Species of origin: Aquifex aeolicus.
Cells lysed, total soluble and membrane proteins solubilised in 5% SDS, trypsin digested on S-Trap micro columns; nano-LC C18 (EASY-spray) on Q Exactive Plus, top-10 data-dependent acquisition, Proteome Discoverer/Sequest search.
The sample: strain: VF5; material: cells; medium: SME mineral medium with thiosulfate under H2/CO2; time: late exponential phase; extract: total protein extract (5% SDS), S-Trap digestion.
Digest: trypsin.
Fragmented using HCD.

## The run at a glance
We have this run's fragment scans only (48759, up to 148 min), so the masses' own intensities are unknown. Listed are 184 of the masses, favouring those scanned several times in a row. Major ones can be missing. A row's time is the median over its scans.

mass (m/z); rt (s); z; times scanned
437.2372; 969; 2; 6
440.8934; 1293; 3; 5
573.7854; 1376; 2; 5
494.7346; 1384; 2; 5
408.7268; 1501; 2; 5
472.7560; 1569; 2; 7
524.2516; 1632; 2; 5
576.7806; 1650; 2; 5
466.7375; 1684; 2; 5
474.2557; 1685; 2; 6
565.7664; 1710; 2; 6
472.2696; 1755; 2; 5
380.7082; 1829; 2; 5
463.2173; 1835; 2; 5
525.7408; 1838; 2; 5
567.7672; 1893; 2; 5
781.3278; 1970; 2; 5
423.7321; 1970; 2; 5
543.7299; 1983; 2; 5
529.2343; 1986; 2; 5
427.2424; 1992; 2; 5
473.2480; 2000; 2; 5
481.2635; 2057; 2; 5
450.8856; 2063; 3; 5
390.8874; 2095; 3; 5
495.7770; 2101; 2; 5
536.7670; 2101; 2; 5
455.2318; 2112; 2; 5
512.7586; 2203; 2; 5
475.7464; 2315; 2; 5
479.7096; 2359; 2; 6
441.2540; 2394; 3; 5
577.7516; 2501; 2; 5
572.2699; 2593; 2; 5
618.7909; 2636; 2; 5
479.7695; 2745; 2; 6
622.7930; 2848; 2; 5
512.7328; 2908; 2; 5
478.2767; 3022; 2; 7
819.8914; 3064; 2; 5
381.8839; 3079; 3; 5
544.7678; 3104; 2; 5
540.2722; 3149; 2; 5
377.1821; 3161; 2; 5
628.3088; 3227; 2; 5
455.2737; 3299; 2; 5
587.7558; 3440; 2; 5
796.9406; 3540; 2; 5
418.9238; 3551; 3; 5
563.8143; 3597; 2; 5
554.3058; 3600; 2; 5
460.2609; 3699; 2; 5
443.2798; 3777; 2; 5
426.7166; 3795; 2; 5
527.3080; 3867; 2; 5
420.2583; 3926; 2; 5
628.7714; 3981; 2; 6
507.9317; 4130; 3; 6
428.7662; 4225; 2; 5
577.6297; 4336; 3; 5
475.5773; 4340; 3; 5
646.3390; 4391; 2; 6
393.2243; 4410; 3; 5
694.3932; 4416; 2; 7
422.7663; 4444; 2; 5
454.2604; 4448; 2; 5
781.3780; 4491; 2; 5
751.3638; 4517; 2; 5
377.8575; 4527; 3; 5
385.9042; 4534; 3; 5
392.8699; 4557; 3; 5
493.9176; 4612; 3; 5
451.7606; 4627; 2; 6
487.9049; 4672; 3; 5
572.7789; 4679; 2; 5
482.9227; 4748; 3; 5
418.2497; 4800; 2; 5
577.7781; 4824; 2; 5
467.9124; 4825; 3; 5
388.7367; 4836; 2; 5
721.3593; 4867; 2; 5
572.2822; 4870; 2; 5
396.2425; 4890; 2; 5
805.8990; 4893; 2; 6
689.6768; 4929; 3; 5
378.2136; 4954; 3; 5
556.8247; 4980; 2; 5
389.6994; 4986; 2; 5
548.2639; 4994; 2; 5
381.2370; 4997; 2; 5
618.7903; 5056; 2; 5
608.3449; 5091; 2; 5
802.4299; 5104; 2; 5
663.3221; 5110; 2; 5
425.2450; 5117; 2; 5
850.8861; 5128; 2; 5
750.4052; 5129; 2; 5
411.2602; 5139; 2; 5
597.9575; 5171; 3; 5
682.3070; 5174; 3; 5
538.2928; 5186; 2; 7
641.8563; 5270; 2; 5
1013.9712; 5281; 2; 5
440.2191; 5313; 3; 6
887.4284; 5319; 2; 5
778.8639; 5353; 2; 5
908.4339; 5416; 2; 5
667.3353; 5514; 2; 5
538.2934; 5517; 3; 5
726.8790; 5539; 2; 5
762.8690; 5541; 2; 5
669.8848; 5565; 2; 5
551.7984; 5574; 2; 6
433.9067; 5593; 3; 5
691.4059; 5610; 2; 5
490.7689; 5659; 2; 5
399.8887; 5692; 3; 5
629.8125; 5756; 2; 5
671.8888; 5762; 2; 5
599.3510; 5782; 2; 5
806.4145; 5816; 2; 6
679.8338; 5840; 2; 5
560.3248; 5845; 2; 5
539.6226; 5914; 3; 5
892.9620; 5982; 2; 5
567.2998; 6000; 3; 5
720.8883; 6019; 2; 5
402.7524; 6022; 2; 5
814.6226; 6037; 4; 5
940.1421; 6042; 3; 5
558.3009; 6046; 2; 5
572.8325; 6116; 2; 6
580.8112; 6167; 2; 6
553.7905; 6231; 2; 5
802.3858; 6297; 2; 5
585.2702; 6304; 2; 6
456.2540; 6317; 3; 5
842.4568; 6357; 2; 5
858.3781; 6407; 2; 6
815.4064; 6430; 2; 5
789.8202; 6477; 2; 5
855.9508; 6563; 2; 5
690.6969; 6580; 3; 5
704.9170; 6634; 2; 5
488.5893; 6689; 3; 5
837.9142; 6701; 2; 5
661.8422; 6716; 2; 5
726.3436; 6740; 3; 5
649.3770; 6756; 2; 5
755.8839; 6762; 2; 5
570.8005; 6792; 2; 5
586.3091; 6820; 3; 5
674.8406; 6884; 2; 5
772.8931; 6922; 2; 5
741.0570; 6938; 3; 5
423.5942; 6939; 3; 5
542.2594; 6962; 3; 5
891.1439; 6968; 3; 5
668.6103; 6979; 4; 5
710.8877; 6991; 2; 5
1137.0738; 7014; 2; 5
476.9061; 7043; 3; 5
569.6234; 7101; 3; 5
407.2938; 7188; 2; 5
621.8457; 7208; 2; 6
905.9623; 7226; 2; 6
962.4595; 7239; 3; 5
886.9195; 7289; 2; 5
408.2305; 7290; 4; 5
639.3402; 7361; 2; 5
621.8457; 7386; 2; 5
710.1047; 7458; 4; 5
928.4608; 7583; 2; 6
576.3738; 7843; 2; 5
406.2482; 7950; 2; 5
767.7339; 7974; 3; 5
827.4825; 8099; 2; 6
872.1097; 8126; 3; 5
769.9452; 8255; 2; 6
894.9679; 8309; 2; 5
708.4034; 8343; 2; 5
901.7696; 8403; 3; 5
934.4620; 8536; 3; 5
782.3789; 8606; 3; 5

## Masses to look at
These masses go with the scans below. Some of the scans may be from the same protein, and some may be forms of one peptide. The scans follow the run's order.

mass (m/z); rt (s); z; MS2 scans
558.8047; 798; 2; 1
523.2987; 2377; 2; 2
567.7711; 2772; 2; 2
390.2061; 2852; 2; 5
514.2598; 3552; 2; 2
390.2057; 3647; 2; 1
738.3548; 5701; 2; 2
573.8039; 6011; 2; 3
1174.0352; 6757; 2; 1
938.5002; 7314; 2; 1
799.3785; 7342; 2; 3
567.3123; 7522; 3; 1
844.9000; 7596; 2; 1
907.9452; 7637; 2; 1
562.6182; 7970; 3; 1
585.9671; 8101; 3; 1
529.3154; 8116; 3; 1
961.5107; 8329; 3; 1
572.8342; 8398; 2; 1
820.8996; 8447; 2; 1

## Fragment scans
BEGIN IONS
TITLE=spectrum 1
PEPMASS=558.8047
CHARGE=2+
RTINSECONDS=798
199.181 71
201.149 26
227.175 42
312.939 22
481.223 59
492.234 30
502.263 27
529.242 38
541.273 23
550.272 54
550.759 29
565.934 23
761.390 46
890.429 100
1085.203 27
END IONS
Fragment assignments: 761.390 y6, 890.429 y7, 502.263 y8++, 227.175 b2, 199.181 a2
Interpretation: LLENTENRK
Probability: 0.85
From: dITP/XTP pyrophosphatase (aq_202, O66580)

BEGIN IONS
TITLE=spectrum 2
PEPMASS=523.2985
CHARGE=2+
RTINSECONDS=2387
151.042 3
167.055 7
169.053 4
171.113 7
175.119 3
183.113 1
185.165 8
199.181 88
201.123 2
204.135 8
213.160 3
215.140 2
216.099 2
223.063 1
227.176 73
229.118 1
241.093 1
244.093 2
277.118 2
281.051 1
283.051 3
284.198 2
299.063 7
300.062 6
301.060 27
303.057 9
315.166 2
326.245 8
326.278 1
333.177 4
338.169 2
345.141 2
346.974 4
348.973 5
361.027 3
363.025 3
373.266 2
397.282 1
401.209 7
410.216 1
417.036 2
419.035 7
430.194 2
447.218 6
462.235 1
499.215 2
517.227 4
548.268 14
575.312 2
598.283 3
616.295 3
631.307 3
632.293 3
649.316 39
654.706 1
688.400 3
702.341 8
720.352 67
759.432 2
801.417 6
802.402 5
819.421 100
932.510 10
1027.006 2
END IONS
Fragment assignments: 204.135 y2, 333.177 y3, 447.218 y4, 548.268 y5, 649.316 y6, 720.352 y7, 819.421 y8, 410.216 y8++, 932.510 y9, 227.176 b2, 326.245 b3, 397.282 b4, 315.166 y3-H2O, 430.194 y4-NH3, 631.307 y6-H2O, 632.293 y6-NH3, 702.341 y7-H2O, 801.417 y8-H2O, 802.402 y8-NH3, 401.209 y8-H2O++, 199.181 a2, 171.113 internal-VA, 185.165 internal-LV-CO, 213.160 internal-LV, 216.099 internal-TN, 244.093 internal-NE, 284.198 internal-LVA, 345.141 internal-TNE
Interpretation: LLVATTNEGK
Probability: 0.99
From: dITP/XTP pyrophosphatase (aq_202, O66580)

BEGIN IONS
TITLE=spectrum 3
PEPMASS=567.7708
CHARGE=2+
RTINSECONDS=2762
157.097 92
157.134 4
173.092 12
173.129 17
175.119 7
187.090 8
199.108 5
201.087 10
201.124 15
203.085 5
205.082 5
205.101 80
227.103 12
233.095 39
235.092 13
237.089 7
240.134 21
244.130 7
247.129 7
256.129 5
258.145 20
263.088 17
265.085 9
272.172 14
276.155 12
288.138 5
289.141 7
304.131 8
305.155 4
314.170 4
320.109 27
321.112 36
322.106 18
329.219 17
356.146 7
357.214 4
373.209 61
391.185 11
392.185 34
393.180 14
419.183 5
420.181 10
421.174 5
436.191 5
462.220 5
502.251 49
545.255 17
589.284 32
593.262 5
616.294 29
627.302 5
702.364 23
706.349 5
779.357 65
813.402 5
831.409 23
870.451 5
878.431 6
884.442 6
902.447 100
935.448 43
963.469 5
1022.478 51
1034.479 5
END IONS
Fragment assignments: 276.155 y2, 502.251 y4, 589.284 y5, 702.364 y6, 831.409 y7, 902.447 y8, 233.095 b2, 304.131 b3, 258.145 y2-H2O, 813.402 y7-H2O, 884.442 y8-H2O, 205.101 a2, 314.170 internal-AEL, 356.146 internal-PEE
Interpretation: TMAELSPEEK
Probability: 0.99
From: dITP/XTP pyrophosphatase (aq_202, O66580)

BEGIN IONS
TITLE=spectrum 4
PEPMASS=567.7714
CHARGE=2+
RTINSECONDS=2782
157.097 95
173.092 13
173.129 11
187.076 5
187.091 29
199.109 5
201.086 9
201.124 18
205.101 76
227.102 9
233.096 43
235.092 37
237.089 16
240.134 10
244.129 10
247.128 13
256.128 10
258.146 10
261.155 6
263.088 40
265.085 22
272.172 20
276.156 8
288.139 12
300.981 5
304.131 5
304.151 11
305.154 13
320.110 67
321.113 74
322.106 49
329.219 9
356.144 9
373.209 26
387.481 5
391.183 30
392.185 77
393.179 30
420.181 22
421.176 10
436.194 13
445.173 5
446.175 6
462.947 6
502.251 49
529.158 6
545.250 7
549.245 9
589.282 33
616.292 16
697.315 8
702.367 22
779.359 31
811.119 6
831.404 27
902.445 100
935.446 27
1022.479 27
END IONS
Same precursor as scan 3 and at about the same time. The peaks in common include that scan's b2, b3, y2, y4, y5, y6, y7 and y8.
Fragment assignments: 276.156 y2, 502.251 y4, 589.282 y5, 702.367 y6, 831.404 y7, 902.445 y8, 233.096 b2, 304.131 b3, 258.146 y2-H2O, 205.101 a2, 356.144 internal-PEE
Interpretation: TMAELSPEEK
Probability: 0.99
From: dITP/XTP pyrophosphatase (aq_202, O66580)

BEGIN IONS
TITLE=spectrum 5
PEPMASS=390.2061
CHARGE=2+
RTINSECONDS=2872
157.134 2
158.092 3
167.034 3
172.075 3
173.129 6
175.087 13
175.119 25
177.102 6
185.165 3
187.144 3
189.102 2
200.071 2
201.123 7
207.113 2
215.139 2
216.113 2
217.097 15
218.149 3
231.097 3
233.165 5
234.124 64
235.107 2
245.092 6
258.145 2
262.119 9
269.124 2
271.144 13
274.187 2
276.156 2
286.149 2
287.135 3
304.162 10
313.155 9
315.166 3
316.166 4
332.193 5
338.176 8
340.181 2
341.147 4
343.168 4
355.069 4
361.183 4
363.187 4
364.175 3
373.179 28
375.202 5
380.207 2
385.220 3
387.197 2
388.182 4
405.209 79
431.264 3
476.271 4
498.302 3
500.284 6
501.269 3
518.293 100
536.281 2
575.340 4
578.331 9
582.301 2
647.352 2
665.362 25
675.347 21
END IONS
Fragment assignments: 175.119 y1, 235.107 b2, 158.092 y1-NH3, 675.347 y6-NH3, 338.176 y6-NH3++, 217.097 b2-H2O, 207.113 a2
Interpretation: SFADALR
Probability: 0.60
From: Twitching motility protein PilT (pilT, O66950), if the peptide is right

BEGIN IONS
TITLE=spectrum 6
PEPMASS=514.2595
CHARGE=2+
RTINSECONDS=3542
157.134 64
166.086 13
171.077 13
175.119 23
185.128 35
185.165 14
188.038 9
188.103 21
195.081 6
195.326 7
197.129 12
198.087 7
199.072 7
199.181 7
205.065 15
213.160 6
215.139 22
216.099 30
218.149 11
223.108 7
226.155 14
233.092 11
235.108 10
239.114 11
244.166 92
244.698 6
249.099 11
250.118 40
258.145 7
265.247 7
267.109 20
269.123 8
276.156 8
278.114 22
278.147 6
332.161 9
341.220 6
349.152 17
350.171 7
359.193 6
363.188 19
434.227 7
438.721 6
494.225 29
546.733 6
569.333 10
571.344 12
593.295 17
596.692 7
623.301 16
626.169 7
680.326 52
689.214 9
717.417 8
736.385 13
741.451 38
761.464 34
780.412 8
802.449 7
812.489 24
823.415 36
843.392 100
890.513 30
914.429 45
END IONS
Fragment assignments: 276.156 y2, 363.188 y3, 494.225 y4, 593.295 y5, 680.326 y6, 843.392 y7, 914.429 y8, 185.128 b2, 258.145 y2-H2O, 157.134 a2, 332.161 internal-YSV-H2O, 350.171 internal-YSV
Interpretation: LAYSVMSEK
Probability: 0.99
From: Twitching motility protein PilT (pilT, O66950)

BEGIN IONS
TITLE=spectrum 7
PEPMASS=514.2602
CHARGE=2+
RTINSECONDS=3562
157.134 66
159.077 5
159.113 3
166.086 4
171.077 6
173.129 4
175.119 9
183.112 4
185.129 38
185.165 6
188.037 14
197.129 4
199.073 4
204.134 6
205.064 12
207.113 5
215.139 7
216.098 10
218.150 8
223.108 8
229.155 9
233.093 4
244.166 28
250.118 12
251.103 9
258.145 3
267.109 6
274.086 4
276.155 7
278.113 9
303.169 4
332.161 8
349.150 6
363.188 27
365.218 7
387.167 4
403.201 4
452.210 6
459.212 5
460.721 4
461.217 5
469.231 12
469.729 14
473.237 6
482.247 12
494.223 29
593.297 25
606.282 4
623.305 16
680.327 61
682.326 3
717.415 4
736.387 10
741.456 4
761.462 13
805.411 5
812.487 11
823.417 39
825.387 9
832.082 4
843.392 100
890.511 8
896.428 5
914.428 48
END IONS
The same precursor as scan 6 and at about the same time. The peaks in common include scan 6's b2, y2, y3, y4, y5, y6, y7 and y8.
Fragment assignments: 276.155 y2, 363.188 y3, 494.223 y4, 593.297 y5, 680.327 y6, 843.392 y7, 914.428 y8, 185.129 b2, 258.145 y2-H2O, 825.387 y7-H2O, 157.134 a2, 223.108 internal-YS-CO, 233.093 internal-YS-H2O, 251.103 internal-YS
Interpretation: LAYSVMSEK
Probability: 0.99
From: Twitching motility protein PilT (pilT, O66950)

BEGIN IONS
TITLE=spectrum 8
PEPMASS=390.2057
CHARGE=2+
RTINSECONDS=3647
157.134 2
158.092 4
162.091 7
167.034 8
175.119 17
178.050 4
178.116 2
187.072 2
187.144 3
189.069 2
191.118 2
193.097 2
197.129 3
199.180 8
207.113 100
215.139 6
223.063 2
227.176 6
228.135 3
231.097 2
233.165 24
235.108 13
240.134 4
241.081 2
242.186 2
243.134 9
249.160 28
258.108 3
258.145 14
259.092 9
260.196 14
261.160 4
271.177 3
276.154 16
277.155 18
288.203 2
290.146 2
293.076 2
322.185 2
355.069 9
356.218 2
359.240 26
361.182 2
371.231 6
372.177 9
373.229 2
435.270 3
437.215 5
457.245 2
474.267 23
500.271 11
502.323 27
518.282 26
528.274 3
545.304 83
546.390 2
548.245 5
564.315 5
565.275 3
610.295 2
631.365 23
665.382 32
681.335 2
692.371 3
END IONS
Fragment assignments: 175.119 y1, 288.203 y2, 359.240 y3, 474.267 y4, 545.304 y5, 692.371 y6, 235.108 b2, 158.092 y1-NH3, 271.177 y2-NH3, 457.245 y4-NH3, 528.274 y5-NH3, 207.113 a2, 187.072 internal-AD, 258.108 internal-ADA
Interpretation: SFADALR
Probability: 0.99
From: Twitching motility protein PilT (pilT, O66950)

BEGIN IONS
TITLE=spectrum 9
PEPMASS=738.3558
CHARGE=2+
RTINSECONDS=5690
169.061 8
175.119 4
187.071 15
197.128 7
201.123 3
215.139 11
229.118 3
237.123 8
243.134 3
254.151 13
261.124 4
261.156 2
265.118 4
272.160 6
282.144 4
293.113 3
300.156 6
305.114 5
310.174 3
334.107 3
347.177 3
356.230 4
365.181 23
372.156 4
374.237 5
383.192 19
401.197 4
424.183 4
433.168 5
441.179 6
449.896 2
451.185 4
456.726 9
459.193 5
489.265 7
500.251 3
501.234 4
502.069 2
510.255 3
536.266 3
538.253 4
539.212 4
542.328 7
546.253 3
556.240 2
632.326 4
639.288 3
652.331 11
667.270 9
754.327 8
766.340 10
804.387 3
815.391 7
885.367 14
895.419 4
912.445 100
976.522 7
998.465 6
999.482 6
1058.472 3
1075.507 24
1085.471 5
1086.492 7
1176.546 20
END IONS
Fragment assignments: 374.237 y3, 489.265 y4, 652.331 y5, 815.391 y6, 912.445 y7, 456.726 y7++, 1075.507 y8, 538.253 y8++, 1176.546 y9, 187.071 b2, 300.156 b3, 401.197 b4, 356.230 y3-H2O, 895.419 y7-NH3, 1058.472 y8-NH3, 169.061 b2-H2O, 282.144 b3-H2O, 383.192 b4-H2O, 546.253 b5-H2O, 272.160 a3, 197.128 internal-IT-H2O, 215.139 internal-IT, 237.123 internal-TY-CO, 261.124 internal-YP, 265.118 internal-TY, 424.183 internal-YPY, 539.212 internal-PYYD, 667.270 internal-PYYDQ, 766.340 internal-PYYDQV
Interpretation: EGITYPYYDQVK
Probability: 0.99
From: Uncharacterized protein aq_460 (aq_460, O66765)

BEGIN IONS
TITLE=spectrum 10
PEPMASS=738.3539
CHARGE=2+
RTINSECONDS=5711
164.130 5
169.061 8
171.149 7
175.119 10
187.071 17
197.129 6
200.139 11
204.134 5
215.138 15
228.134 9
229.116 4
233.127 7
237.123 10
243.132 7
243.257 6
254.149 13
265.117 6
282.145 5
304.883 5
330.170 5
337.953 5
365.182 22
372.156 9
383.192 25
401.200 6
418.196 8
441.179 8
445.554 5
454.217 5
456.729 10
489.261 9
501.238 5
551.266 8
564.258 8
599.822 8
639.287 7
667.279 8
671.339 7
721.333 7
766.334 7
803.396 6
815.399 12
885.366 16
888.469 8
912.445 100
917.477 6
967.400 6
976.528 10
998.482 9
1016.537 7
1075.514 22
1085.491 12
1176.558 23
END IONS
The same precursor as scan 9 and at about the same time. Shared peaks include scan 9's b2, b4, y4, y6, y7, y7++, y8 and y9.
Fragment assignments: 489.261 y4, 815.399 y6, 912.445 y7, 456.729 y7++, 1075.514 y8, 1176.558 y9, 187.071 b2, 401.200 b4, 564.258 b5, 169.061 b2-H2O, 282.145 b3-H2O, 383.192 b4-H2O, 197.129 internal-IT-H2O, 200.139 internal-QV-CO, 215.138 internal-IT, 228.134 internal-QV, 237.123 internal-TY-CO, 265.117 internal-TY, 766.334 internal-PYYDQV
Interpretation: EGITYPYYDQVK
Probability: 0.99
From: Uncharacterized protein aq_460 (aq_460, O66765)

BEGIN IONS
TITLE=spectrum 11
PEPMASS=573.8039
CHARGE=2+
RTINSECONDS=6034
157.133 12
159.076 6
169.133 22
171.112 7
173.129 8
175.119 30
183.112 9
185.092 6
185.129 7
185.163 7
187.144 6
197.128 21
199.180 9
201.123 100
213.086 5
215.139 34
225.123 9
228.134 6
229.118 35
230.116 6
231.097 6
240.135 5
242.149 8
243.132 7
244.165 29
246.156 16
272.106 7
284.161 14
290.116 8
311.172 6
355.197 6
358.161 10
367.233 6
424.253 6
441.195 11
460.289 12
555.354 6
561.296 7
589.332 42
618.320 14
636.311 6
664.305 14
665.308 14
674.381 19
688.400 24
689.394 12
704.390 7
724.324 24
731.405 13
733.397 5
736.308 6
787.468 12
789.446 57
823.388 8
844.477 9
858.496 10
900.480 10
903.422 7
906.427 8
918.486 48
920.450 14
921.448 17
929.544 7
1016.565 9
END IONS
Fragment assignments: 175.119 y1, 460.289 y4, 589.332 y5, 688.400 y6, 789.446 y7, 918.486 y8, 229.118 b2, 358.161 b3, 900.480 y8-H2O, 441.195 b4-H2O, 201.123 a2, 157.133 internal-AL-CO, 185.129 internal-AL, 213.086 internal-ET-H2O, 215.139 internal-LE-CO, 225.123 internal-LE-H2O, 231.097 internal-ET, 243.132 internal-LE
Interpretation: DLETVETALR
Probability: 0.99
From: Twitching motility protein PilT (pilT, O66950)

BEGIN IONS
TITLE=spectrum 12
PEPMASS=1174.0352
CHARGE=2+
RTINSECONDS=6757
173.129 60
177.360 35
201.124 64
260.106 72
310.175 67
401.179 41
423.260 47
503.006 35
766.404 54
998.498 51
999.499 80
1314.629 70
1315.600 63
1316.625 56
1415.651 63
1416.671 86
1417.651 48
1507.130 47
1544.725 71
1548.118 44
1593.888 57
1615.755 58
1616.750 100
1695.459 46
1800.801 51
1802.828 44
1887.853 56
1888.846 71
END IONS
Fragment assignments: 310.175 y2, 423.260 y3, 766.404 y6, 998.498 y8, 1314.629 y11, 1415.651 y12, 1544.725 y13, 1615.755 y14, 1800.801 y16, 1887.853 y17, 201.124 b2, 173.129 a2, 260.106 internal-MQ, 401.179 internal-QSGQ, 1616.750 y14 isotope, 1888.846 y17 isotope
Interpretation: SLMQSGQAETGMQTMNQTLYK
Probability: 0.99
From: Twitching motility protein PilT (pilT, O66950)

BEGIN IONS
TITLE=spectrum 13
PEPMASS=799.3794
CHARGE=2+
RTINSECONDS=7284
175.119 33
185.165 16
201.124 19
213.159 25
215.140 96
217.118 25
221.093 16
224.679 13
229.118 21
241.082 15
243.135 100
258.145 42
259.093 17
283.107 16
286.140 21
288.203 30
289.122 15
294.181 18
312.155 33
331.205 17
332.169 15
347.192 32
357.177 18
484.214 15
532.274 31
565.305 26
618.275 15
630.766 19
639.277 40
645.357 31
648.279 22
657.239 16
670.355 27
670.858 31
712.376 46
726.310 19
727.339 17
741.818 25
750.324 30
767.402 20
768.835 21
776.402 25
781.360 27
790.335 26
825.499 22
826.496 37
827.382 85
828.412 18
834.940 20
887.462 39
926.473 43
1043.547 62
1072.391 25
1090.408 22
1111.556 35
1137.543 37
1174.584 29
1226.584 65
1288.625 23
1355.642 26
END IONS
Fragment assignments: 175.119 y1, 331.205 y3, 565.305 y5, 712.376 y6, 926.473 y8, 1111.556 y10, 1226.584 y11, 1355.642 y12, 243.135 b2, 215.140 a2
Interpretation: LEEN[Deamidated]GQVDFSFGVR
Probability: 0.90
From: Twitching motility protein PilT (pilT, O66950)

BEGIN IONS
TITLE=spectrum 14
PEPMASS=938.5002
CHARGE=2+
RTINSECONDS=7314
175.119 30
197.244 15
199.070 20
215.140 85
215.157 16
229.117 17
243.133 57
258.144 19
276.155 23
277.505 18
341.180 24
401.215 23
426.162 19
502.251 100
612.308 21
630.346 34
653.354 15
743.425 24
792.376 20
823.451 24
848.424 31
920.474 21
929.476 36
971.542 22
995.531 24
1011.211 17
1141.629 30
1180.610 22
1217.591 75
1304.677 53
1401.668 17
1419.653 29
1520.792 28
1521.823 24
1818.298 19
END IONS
Fragment assignments: 276.155 y2, 502.251 y4, 630.346 y5, 743.425 y6, 971.542 y8, 1520.792 y13, 243.133 b2, 792.376 b7, 258.144 y2-H2O, 215.140 a2, 229.117 internal-EV
Interpretation: EILSEYGIEVLKPEEK
Probability: 0.99
From: dITP/XTP pyrophosphatase (aq_202, O66580)

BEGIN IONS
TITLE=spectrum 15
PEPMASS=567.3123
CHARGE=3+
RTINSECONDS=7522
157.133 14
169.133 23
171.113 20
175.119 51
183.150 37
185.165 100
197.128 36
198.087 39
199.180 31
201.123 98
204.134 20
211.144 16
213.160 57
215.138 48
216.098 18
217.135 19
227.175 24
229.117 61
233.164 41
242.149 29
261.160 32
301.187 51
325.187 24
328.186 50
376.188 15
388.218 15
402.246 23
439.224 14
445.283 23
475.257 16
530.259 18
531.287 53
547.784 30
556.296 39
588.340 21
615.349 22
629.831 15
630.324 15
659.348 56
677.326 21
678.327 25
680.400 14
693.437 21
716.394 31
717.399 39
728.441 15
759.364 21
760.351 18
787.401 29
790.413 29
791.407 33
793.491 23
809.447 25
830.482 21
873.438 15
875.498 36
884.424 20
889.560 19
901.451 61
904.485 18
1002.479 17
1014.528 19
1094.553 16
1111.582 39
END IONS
Fragment assignments: 175.119 y1, 402.246 y3, 531.287 y4, 659.348 y5, 787.401 y6, 901.451 y7, 1014.528 y8, 1111.582 y9, 556.296 y9++, 629.831 y10++, 213.160 b2, 328.186 b3, 588.340 b5, 884.424 y7-NH3, 1094.553 y9-NH3, 547.784 y9-NH3++, 185.165 a2, 325.187 internal-PLN, 376.188 internal-DIF, 475.257 internal-VDIF
Interpretation: IVDIFPLNQQEQVR via the M+1 peak
Probability: 0.99
From: Twitching motility protein PilT (pilT, O66950)

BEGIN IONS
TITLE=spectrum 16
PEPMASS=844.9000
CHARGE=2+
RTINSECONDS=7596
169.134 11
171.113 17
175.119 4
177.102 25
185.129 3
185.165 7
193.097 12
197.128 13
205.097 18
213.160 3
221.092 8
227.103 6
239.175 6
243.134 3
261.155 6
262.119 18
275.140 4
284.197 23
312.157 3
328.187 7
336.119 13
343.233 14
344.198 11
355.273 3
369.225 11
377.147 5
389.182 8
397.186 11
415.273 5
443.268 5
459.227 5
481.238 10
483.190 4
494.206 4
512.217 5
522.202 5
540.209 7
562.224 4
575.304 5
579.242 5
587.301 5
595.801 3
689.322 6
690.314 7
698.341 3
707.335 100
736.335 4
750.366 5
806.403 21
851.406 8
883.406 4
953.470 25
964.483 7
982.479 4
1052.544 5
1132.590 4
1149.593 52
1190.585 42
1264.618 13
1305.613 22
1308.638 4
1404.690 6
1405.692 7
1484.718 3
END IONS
Fragment assignments: 261.155 y2, 481.238 y4, 707.335 y6, 806.403 y7, 953.470 y8, 1052.544 y9, 1149.593 y10, 575.304 y10++, 1264.618 y11, 1484.718 y13, 205.097 b2, 262.119 b3, 540.209 b5, 736.335 b7, 883.406 b8, 982.479 b9, 689.322 y6-H2O, 690.314 y6-NH3, 522.202 b5-H2O, 177.102 a2, 512.217 a5, 169.134 internal-PV-CO, 193.097 internal-GY-CO, 197.128 internal-PV, 221.092 internal-GY, 227.103 internal-PE, 312.157 internal-DPV, 336.119 internal-GYD, 344.198 internal-PVF, 443.268 internal-PVFV, 459.227 internal-DPVF, 483.190 internal-FGYD
Interpretation: GFGYDPVFVPEGYNK
Probability: 0.99
From: dITP/XTP pyrophosphatase (aq_202, O66580)
Likely co-fragmented peptide: VALVDPELTYSMPPR, charge 2, m/z 844.44; its peaks: 171.113 b2, 175.119 y1, 284.197 b3, 369.225 y3, 587.301 y5, 851.406 y7, 1190.585 y10, 1305.613 y11, 1404.690 y12

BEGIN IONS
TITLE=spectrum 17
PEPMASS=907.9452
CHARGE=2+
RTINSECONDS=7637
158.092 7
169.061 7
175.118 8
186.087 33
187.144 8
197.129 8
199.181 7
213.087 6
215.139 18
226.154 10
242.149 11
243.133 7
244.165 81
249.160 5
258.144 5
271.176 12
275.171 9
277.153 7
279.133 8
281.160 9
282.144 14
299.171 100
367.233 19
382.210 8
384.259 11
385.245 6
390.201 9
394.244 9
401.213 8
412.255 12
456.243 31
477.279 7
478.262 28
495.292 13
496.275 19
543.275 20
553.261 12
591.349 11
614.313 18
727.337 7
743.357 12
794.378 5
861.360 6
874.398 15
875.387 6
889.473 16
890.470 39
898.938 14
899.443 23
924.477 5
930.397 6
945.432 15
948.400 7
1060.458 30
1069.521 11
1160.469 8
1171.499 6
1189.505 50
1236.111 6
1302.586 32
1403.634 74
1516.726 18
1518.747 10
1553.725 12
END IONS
Fragment assignments: 244.165 y2, 456.243 y4, 543.275 y5, 614.313 y6, 743.357 y7, 874.398 y8, 945.432 y9, 1060.458 y10, 1189.505 y11, 1302.586 y12, 1403.634 y13, 1516.726 y14, 186.087 b2, 299.171 b3, 412.255 b4, 226.154 y2-H2O, 1171.499 y11-H2O, 169.061 b2-NH3, 281.160 b3-H2O, 282.144 b3-NH3, 394.244 b4-H2O, 495.292 b5-H2O, 496.275 b5-NH3, 1553.725 b15-H2O, 158.092 a2, 271.176 a3, 384.259 a4, 898.938 precursor-H2O++, 187.144 internal-IT-CO, 197.129 internal-IT-H2O, 213.087 internal-PD, 215.139 internal-IT, 243.133 internal-LE, 385.245 internal-GLIT, 899.443 precursor-H2O++ isotope
Interpretation: QGLITLEDAMEASPDPK
Probability: 0.99
From: Twitching motility protein PilT (pilT, O66950)

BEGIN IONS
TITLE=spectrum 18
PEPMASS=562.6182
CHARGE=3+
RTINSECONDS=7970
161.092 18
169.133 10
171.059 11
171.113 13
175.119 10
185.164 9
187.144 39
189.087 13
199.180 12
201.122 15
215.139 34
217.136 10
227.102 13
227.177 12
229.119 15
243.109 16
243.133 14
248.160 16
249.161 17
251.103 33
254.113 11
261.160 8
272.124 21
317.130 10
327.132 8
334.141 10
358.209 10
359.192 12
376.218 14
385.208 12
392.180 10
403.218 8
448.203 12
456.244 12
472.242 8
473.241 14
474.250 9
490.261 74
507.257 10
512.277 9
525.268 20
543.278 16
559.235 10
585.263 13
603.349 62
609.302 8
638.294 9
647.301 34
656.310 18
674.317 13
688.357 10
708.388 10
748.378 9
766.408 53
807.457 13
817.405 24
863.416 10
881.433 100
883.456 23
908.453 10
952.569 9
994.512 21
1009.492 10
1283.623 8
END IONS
Fragment assignments: 248.160 y2, 376.218 y3, 490.261 y4, 603.349 y5, 766.408 y6, 881.433 y7, 994.512 y8, 1283.623 y11, 189.087 b2, 403.218 b4, 474.250 b5, 358.209 y3-H2O, 359.192 y3-NH3, 863.416 y7-H2O, 272.124 b3-H2O, 385.208 b4-H2O, 456.244 b5-H2O, 543.278 b6-H2O, 674.317 b7-H2O, 161.092 a2, 187.144 internal-TI-CO, 201.122 internal-ID-CO, 215.139 internal-TI, 229.119 internal-ID, 243.109 internal-NQ, 392.180 internal-IDY
Interpretation: STTIASMIDYINQTK
Probability: 0.99
From: Twitching motility protein PilT (pilT, O66950)

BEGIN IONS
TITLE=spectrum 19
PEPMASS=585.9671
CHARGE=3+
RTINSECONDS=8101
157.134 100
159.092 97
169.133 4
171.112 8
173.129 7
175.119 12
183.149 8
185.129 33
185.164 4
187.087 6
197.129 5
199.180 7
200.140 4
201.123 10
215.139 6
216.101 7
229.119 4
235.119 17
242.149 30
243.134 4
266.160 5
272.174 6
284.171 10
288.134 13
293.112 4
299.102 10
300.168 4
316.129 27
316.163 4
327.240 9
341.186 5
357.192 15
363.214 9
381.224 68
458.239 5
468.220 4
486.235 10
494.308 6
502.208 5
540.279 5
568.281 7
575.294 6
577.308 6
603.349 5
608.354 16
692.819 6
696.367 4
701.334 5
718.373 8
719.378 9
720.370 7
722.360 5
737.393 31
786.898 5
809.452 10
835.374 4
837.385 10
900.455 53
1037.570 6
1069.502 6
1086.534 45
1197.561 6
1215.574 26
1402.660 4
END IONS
Fragment assignments: 284.171 y2, 381.224 y3, 494.308 y4, 608.354 y5, 737.393 y6, 900.455 y7, 1086.534 y8, 1215.574 y9, 701.334 y10++, 185.129 b2, 242.149 b3, 266.160 y2-H2O, 363.214 y3-H2O, 719.378 y6-H2O, 720.370 y6-NH3, 1069.502 y8-NH3, 1197.561 y9-H2O, 692.819 y10-NH3++, 157.134 a2, 171.112 internal-LG, 235.119 internal-PH, 272.174 internal-LW-CO, 288.134 internal-WE-CO, 293.112 internal-YE, 300.168 internal-LW, 316.129 internal-WE, 357.192 internal-GLW, 486.235 internal-GLWE, 502.208 internal-WEW, 159.092 immonium W
Interpretation: ALGLWEWYENLPHK
Probability: 0.99
From: Uncharacterized protein aq_460 (aq_460, O66765)

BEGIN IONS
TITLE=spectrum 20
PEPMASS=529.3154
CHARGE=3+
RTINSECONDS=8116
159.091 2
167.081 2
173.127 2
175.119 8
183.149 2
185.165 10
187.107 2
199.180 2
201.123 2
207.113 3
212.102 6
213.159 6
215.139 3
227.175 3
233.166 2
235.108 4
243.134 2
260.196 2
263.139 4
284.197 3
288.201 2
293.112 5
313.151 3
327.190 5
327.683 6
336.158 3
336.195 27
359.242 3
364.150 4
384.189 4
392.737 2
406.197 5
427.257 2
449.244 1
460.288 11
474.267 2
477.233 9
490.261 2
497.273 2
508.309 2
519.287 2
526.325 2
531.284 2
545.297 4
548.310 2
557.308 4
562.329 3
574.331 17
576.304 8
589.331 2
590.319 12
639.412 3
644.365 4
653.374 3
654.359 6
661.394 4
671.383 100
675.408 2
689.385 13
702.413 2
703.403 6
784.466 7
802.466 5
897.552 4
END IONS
Fragment assignments: 175.119 y1, 288.201 y2, 359.242 y3, 460.288 y4, 574.331 y5, 671.383 y6, 336.195 y6++, 784.466 y7, 392.737 y7++, 897.552 y8, 213.159 b2, 284.197 b3, 576.304 b5, 689.385 b6, 802.466 b7, 557.308 y5-NH3, 653.374 y6-H2O, 654.359 y6-NH3, 327.190 y6-H2O++, 327.683 y6-NH3++, 185.165 a2, 548.310 a5, 661.394 a6, 199.180 internal-LL-CO, 207.113 internal-AY-CO, 212.102 internal-PN, 215.139 internal-EL-CO, 227.175 internal-LL, 235.108 internal-AY, 243.134 internal-EL, 293.112 internal-YE, 313.151 internal-PNT, 364.150 internal-AYE, 384.189 internal-PNTA, 406.197 internal-YEL, 477.233 internal-LAYE, 497.273 internal-PNTAI
Interpretation: VLAYELLIPNTAIR
Probability: 0.99
From: Twitching motility protein PilT (pilT, O66950)

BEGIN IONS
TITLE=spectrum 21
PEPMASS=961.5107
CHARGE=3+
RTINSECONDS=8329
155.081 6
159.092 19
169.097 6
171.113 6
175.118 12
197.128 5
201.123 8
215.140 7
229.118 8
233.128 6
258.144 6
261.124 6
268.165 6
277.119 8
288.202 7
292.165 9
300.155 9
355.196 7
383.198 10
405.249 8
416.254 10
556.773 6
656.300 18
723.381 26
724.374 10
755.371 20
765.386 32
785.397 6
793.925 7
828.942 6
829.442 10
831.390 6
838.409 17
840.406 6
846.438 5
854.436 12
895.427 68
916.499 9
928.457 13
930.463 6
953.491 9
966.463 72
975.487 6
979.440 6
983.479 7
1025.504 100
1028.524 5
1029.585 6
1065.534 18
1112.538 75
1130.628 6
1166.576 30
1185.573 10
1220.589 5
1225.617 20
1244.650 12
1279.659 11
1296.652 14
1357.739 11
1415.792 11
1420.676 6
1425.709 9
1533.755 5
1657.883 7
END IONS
Fragment assignments: 175.118 y1, 765.386 y7, 383.198 y7++, 928.457 y8, 1025.504 y9, 1112.538 y10, 556.773 y10++, 1225.617 y11, 1296.652 y12, 1425.709 y13, 292.165 b2, 405.249 b3, 1244.650 b12, 1357.739 b13, 828.942 b16++, 258.144 internal-SGL, 300.155 internal-LAD, 829.442 b16++ isotope
Interpretation: YKIPALADDSGLIVEAISPYPGVYSSR via the M+1 peak
Probability: 0.90
From: dITP/XTP pyrophosphatase (aq_202, O66580)

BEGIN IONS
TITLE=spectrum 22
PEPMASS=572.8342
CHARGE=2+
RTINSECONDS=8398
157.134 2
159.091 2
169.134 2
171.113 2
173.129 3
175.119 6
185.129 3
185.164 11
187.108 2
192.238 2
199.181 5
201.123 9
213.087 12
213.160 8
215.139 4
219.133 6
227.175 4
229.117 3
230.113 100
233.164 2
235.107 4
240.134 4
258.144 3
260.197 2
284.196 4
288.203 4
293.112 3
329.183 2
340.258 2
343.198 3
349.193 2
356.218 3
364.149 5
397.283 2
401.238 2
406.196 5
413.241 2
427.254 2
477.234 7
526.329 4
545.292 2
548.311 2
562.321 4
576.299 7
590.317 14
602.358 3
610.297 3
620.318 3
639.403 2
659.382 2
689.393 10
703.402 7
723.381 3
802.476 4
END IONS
Compared with scan 20, this peptide measures about 441.27 Da lighter. The peaks in common include scan 20's b2, b3, b5, b6 and b7. Moved by the same mass: that scan's y6 to 230.113 (y2 here), y7 to 343.198 (y3 here).
Fragment assignments: 230.113 y2, 343.198 y3, 213.160 b2, 284.196 b3, 576.299 b5, 689.393 b6, 802.476 b7, 213.087 y2-NH3, 185.164 a2, 548.311 a5, 157.134 internal-LA-CO, 185.129 internal-LA, 199.181 internal-LL-CO, 227.175 internal-LL, 235.107 internal-AY, 293.112 internal-YE, 340.258 internal-LLI, 356.218 internal-ELL, 364.149 internal-AYE, 406.196 internal-YEL, 477.234 internal-LAYE
Interpretation: VLAYELLIPN
Probability: 0.99
From: Twitching motility protein PilT (pilT, O66950)

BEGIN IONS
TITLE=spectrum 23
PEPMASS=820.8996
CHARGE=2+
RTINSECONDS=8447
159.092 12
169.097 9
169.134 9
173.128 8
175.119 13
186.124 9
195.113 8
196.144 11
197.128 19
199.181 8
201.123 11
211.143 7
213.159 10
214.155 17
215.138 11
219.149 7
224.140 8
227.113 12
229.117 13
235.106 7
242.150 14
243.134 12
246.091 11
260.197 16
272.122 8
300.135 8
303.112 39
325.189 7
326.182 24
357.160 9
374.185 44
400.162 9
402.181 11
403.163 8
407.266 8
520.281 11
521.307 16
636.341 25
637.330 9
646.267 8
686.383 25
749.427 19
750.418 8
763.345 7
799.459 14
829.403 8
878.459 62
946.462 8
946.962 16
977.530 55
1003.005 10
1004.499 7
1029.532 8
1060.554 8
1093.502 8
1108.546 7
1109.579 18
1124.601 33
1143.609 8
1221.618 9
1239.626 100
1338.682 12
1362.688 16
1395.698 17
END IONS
Fragment assignments: 260.197 y2, 407.266 y3, 521.307 y4, 636.341 y5, 749.427 y6, 878.459 y7, 977.530 y8, 1124.601 y9, 1239.626 y10, 1338.682 y11, 246.091 b3, 303.112 b4, 402.181 b5, 763.345 b8, 1221.618 y10-H2O, 646.267 b7-H2O, 374.185 a5, 201.123 internal-VE-CO, 215.138 internal-EI-CO, 229.117 internal-VE, 243.134 internal-EI, 272.122 internal-GVD, 403.163 internal-MGVD
Interpretation: GGMGVDFVEIDNFLK
Probability: 0.99
From: 6-carboxy-5,6,7,8-tetrahydropterin synthase (aq_853, O67020)

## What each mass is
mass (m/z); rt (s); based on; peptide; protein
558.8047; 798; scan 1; LLENTENRK; aq_202
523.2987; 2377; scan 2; LLVATTNEGK; aq_202
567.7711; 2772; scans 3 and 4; TMAELSPEEK; aq_202
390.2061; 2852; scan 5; SFADALR (uncertain); pilT, if the peptide is right
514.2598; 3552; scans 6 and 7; LAYSVMSEK; pilT
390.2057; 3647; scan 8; SFADALR; pilT
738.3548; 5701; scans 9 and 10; EGITYPYYDQVK; aq_460
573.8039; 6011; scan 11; DLETVETALR; pilT
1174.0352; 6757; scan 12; SLMQSGQAETGMQTMNQTLYK; pilT
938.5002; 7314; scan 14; EILSEYGIEVLKPEEK; aq_202
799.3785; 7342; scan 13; LEEN[Deamidated]GQVDFSFGVR; pilT
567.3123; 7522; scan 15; IVDIFPLNQQEQVR via the M+1 peak; pilT
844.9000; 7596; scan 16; GFGYDPVFVPEGYNK; aq_202
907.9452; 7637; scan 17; QGLITLEDAMEASPDPK; pilT
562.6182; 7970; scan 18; STTIASMIDYINQTK; pilT
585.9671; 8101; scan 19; ALGLWEWYENLPHK; aq_460
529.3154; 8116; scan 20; VLAYELLIPNTAIR; pilT
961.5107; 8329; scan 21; YKIPALADDSGLIVEAISPYPGVYSSR via the M+1 peak; aq_202
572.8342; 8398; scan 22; VLAYELLIPN; pilT
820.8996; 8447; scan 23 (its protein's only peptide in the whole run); GGMGVDFVEIDNFLK; 6-carboxy-5,6,7,8-tetrahydropterin synthase (O67020) (rests on one peptide)

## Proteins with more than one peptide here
- Scans 1, 2, 3, 4, 14, 16 and 21: 6 peptides of dITP/XTP pyrophosphatase (aq_202, O66580). These scans cover residues 3-12, 18-33, 58-84, 111-119 and 154-178 of its 202 residues.
- Scans 6, 7, 8, 11, 12, 13, 15, 17, 18, 20 and 22: 10 peptides of Twitching motility protein PilT (pilT, O66950). These scans cover residues 63-71, 76-89, 150-164, 197-203, 220-229, 253-266, 290-303, 316-336 and 340-356 of its 366 residues. Scan 5 may belong here too.
- Scans 9, 10 and 19: 2 peptides of Uncharacterized protein aq_460 (aq_460, O66765). These scans cover residues 18-31 and 184-195 of its 203 residues.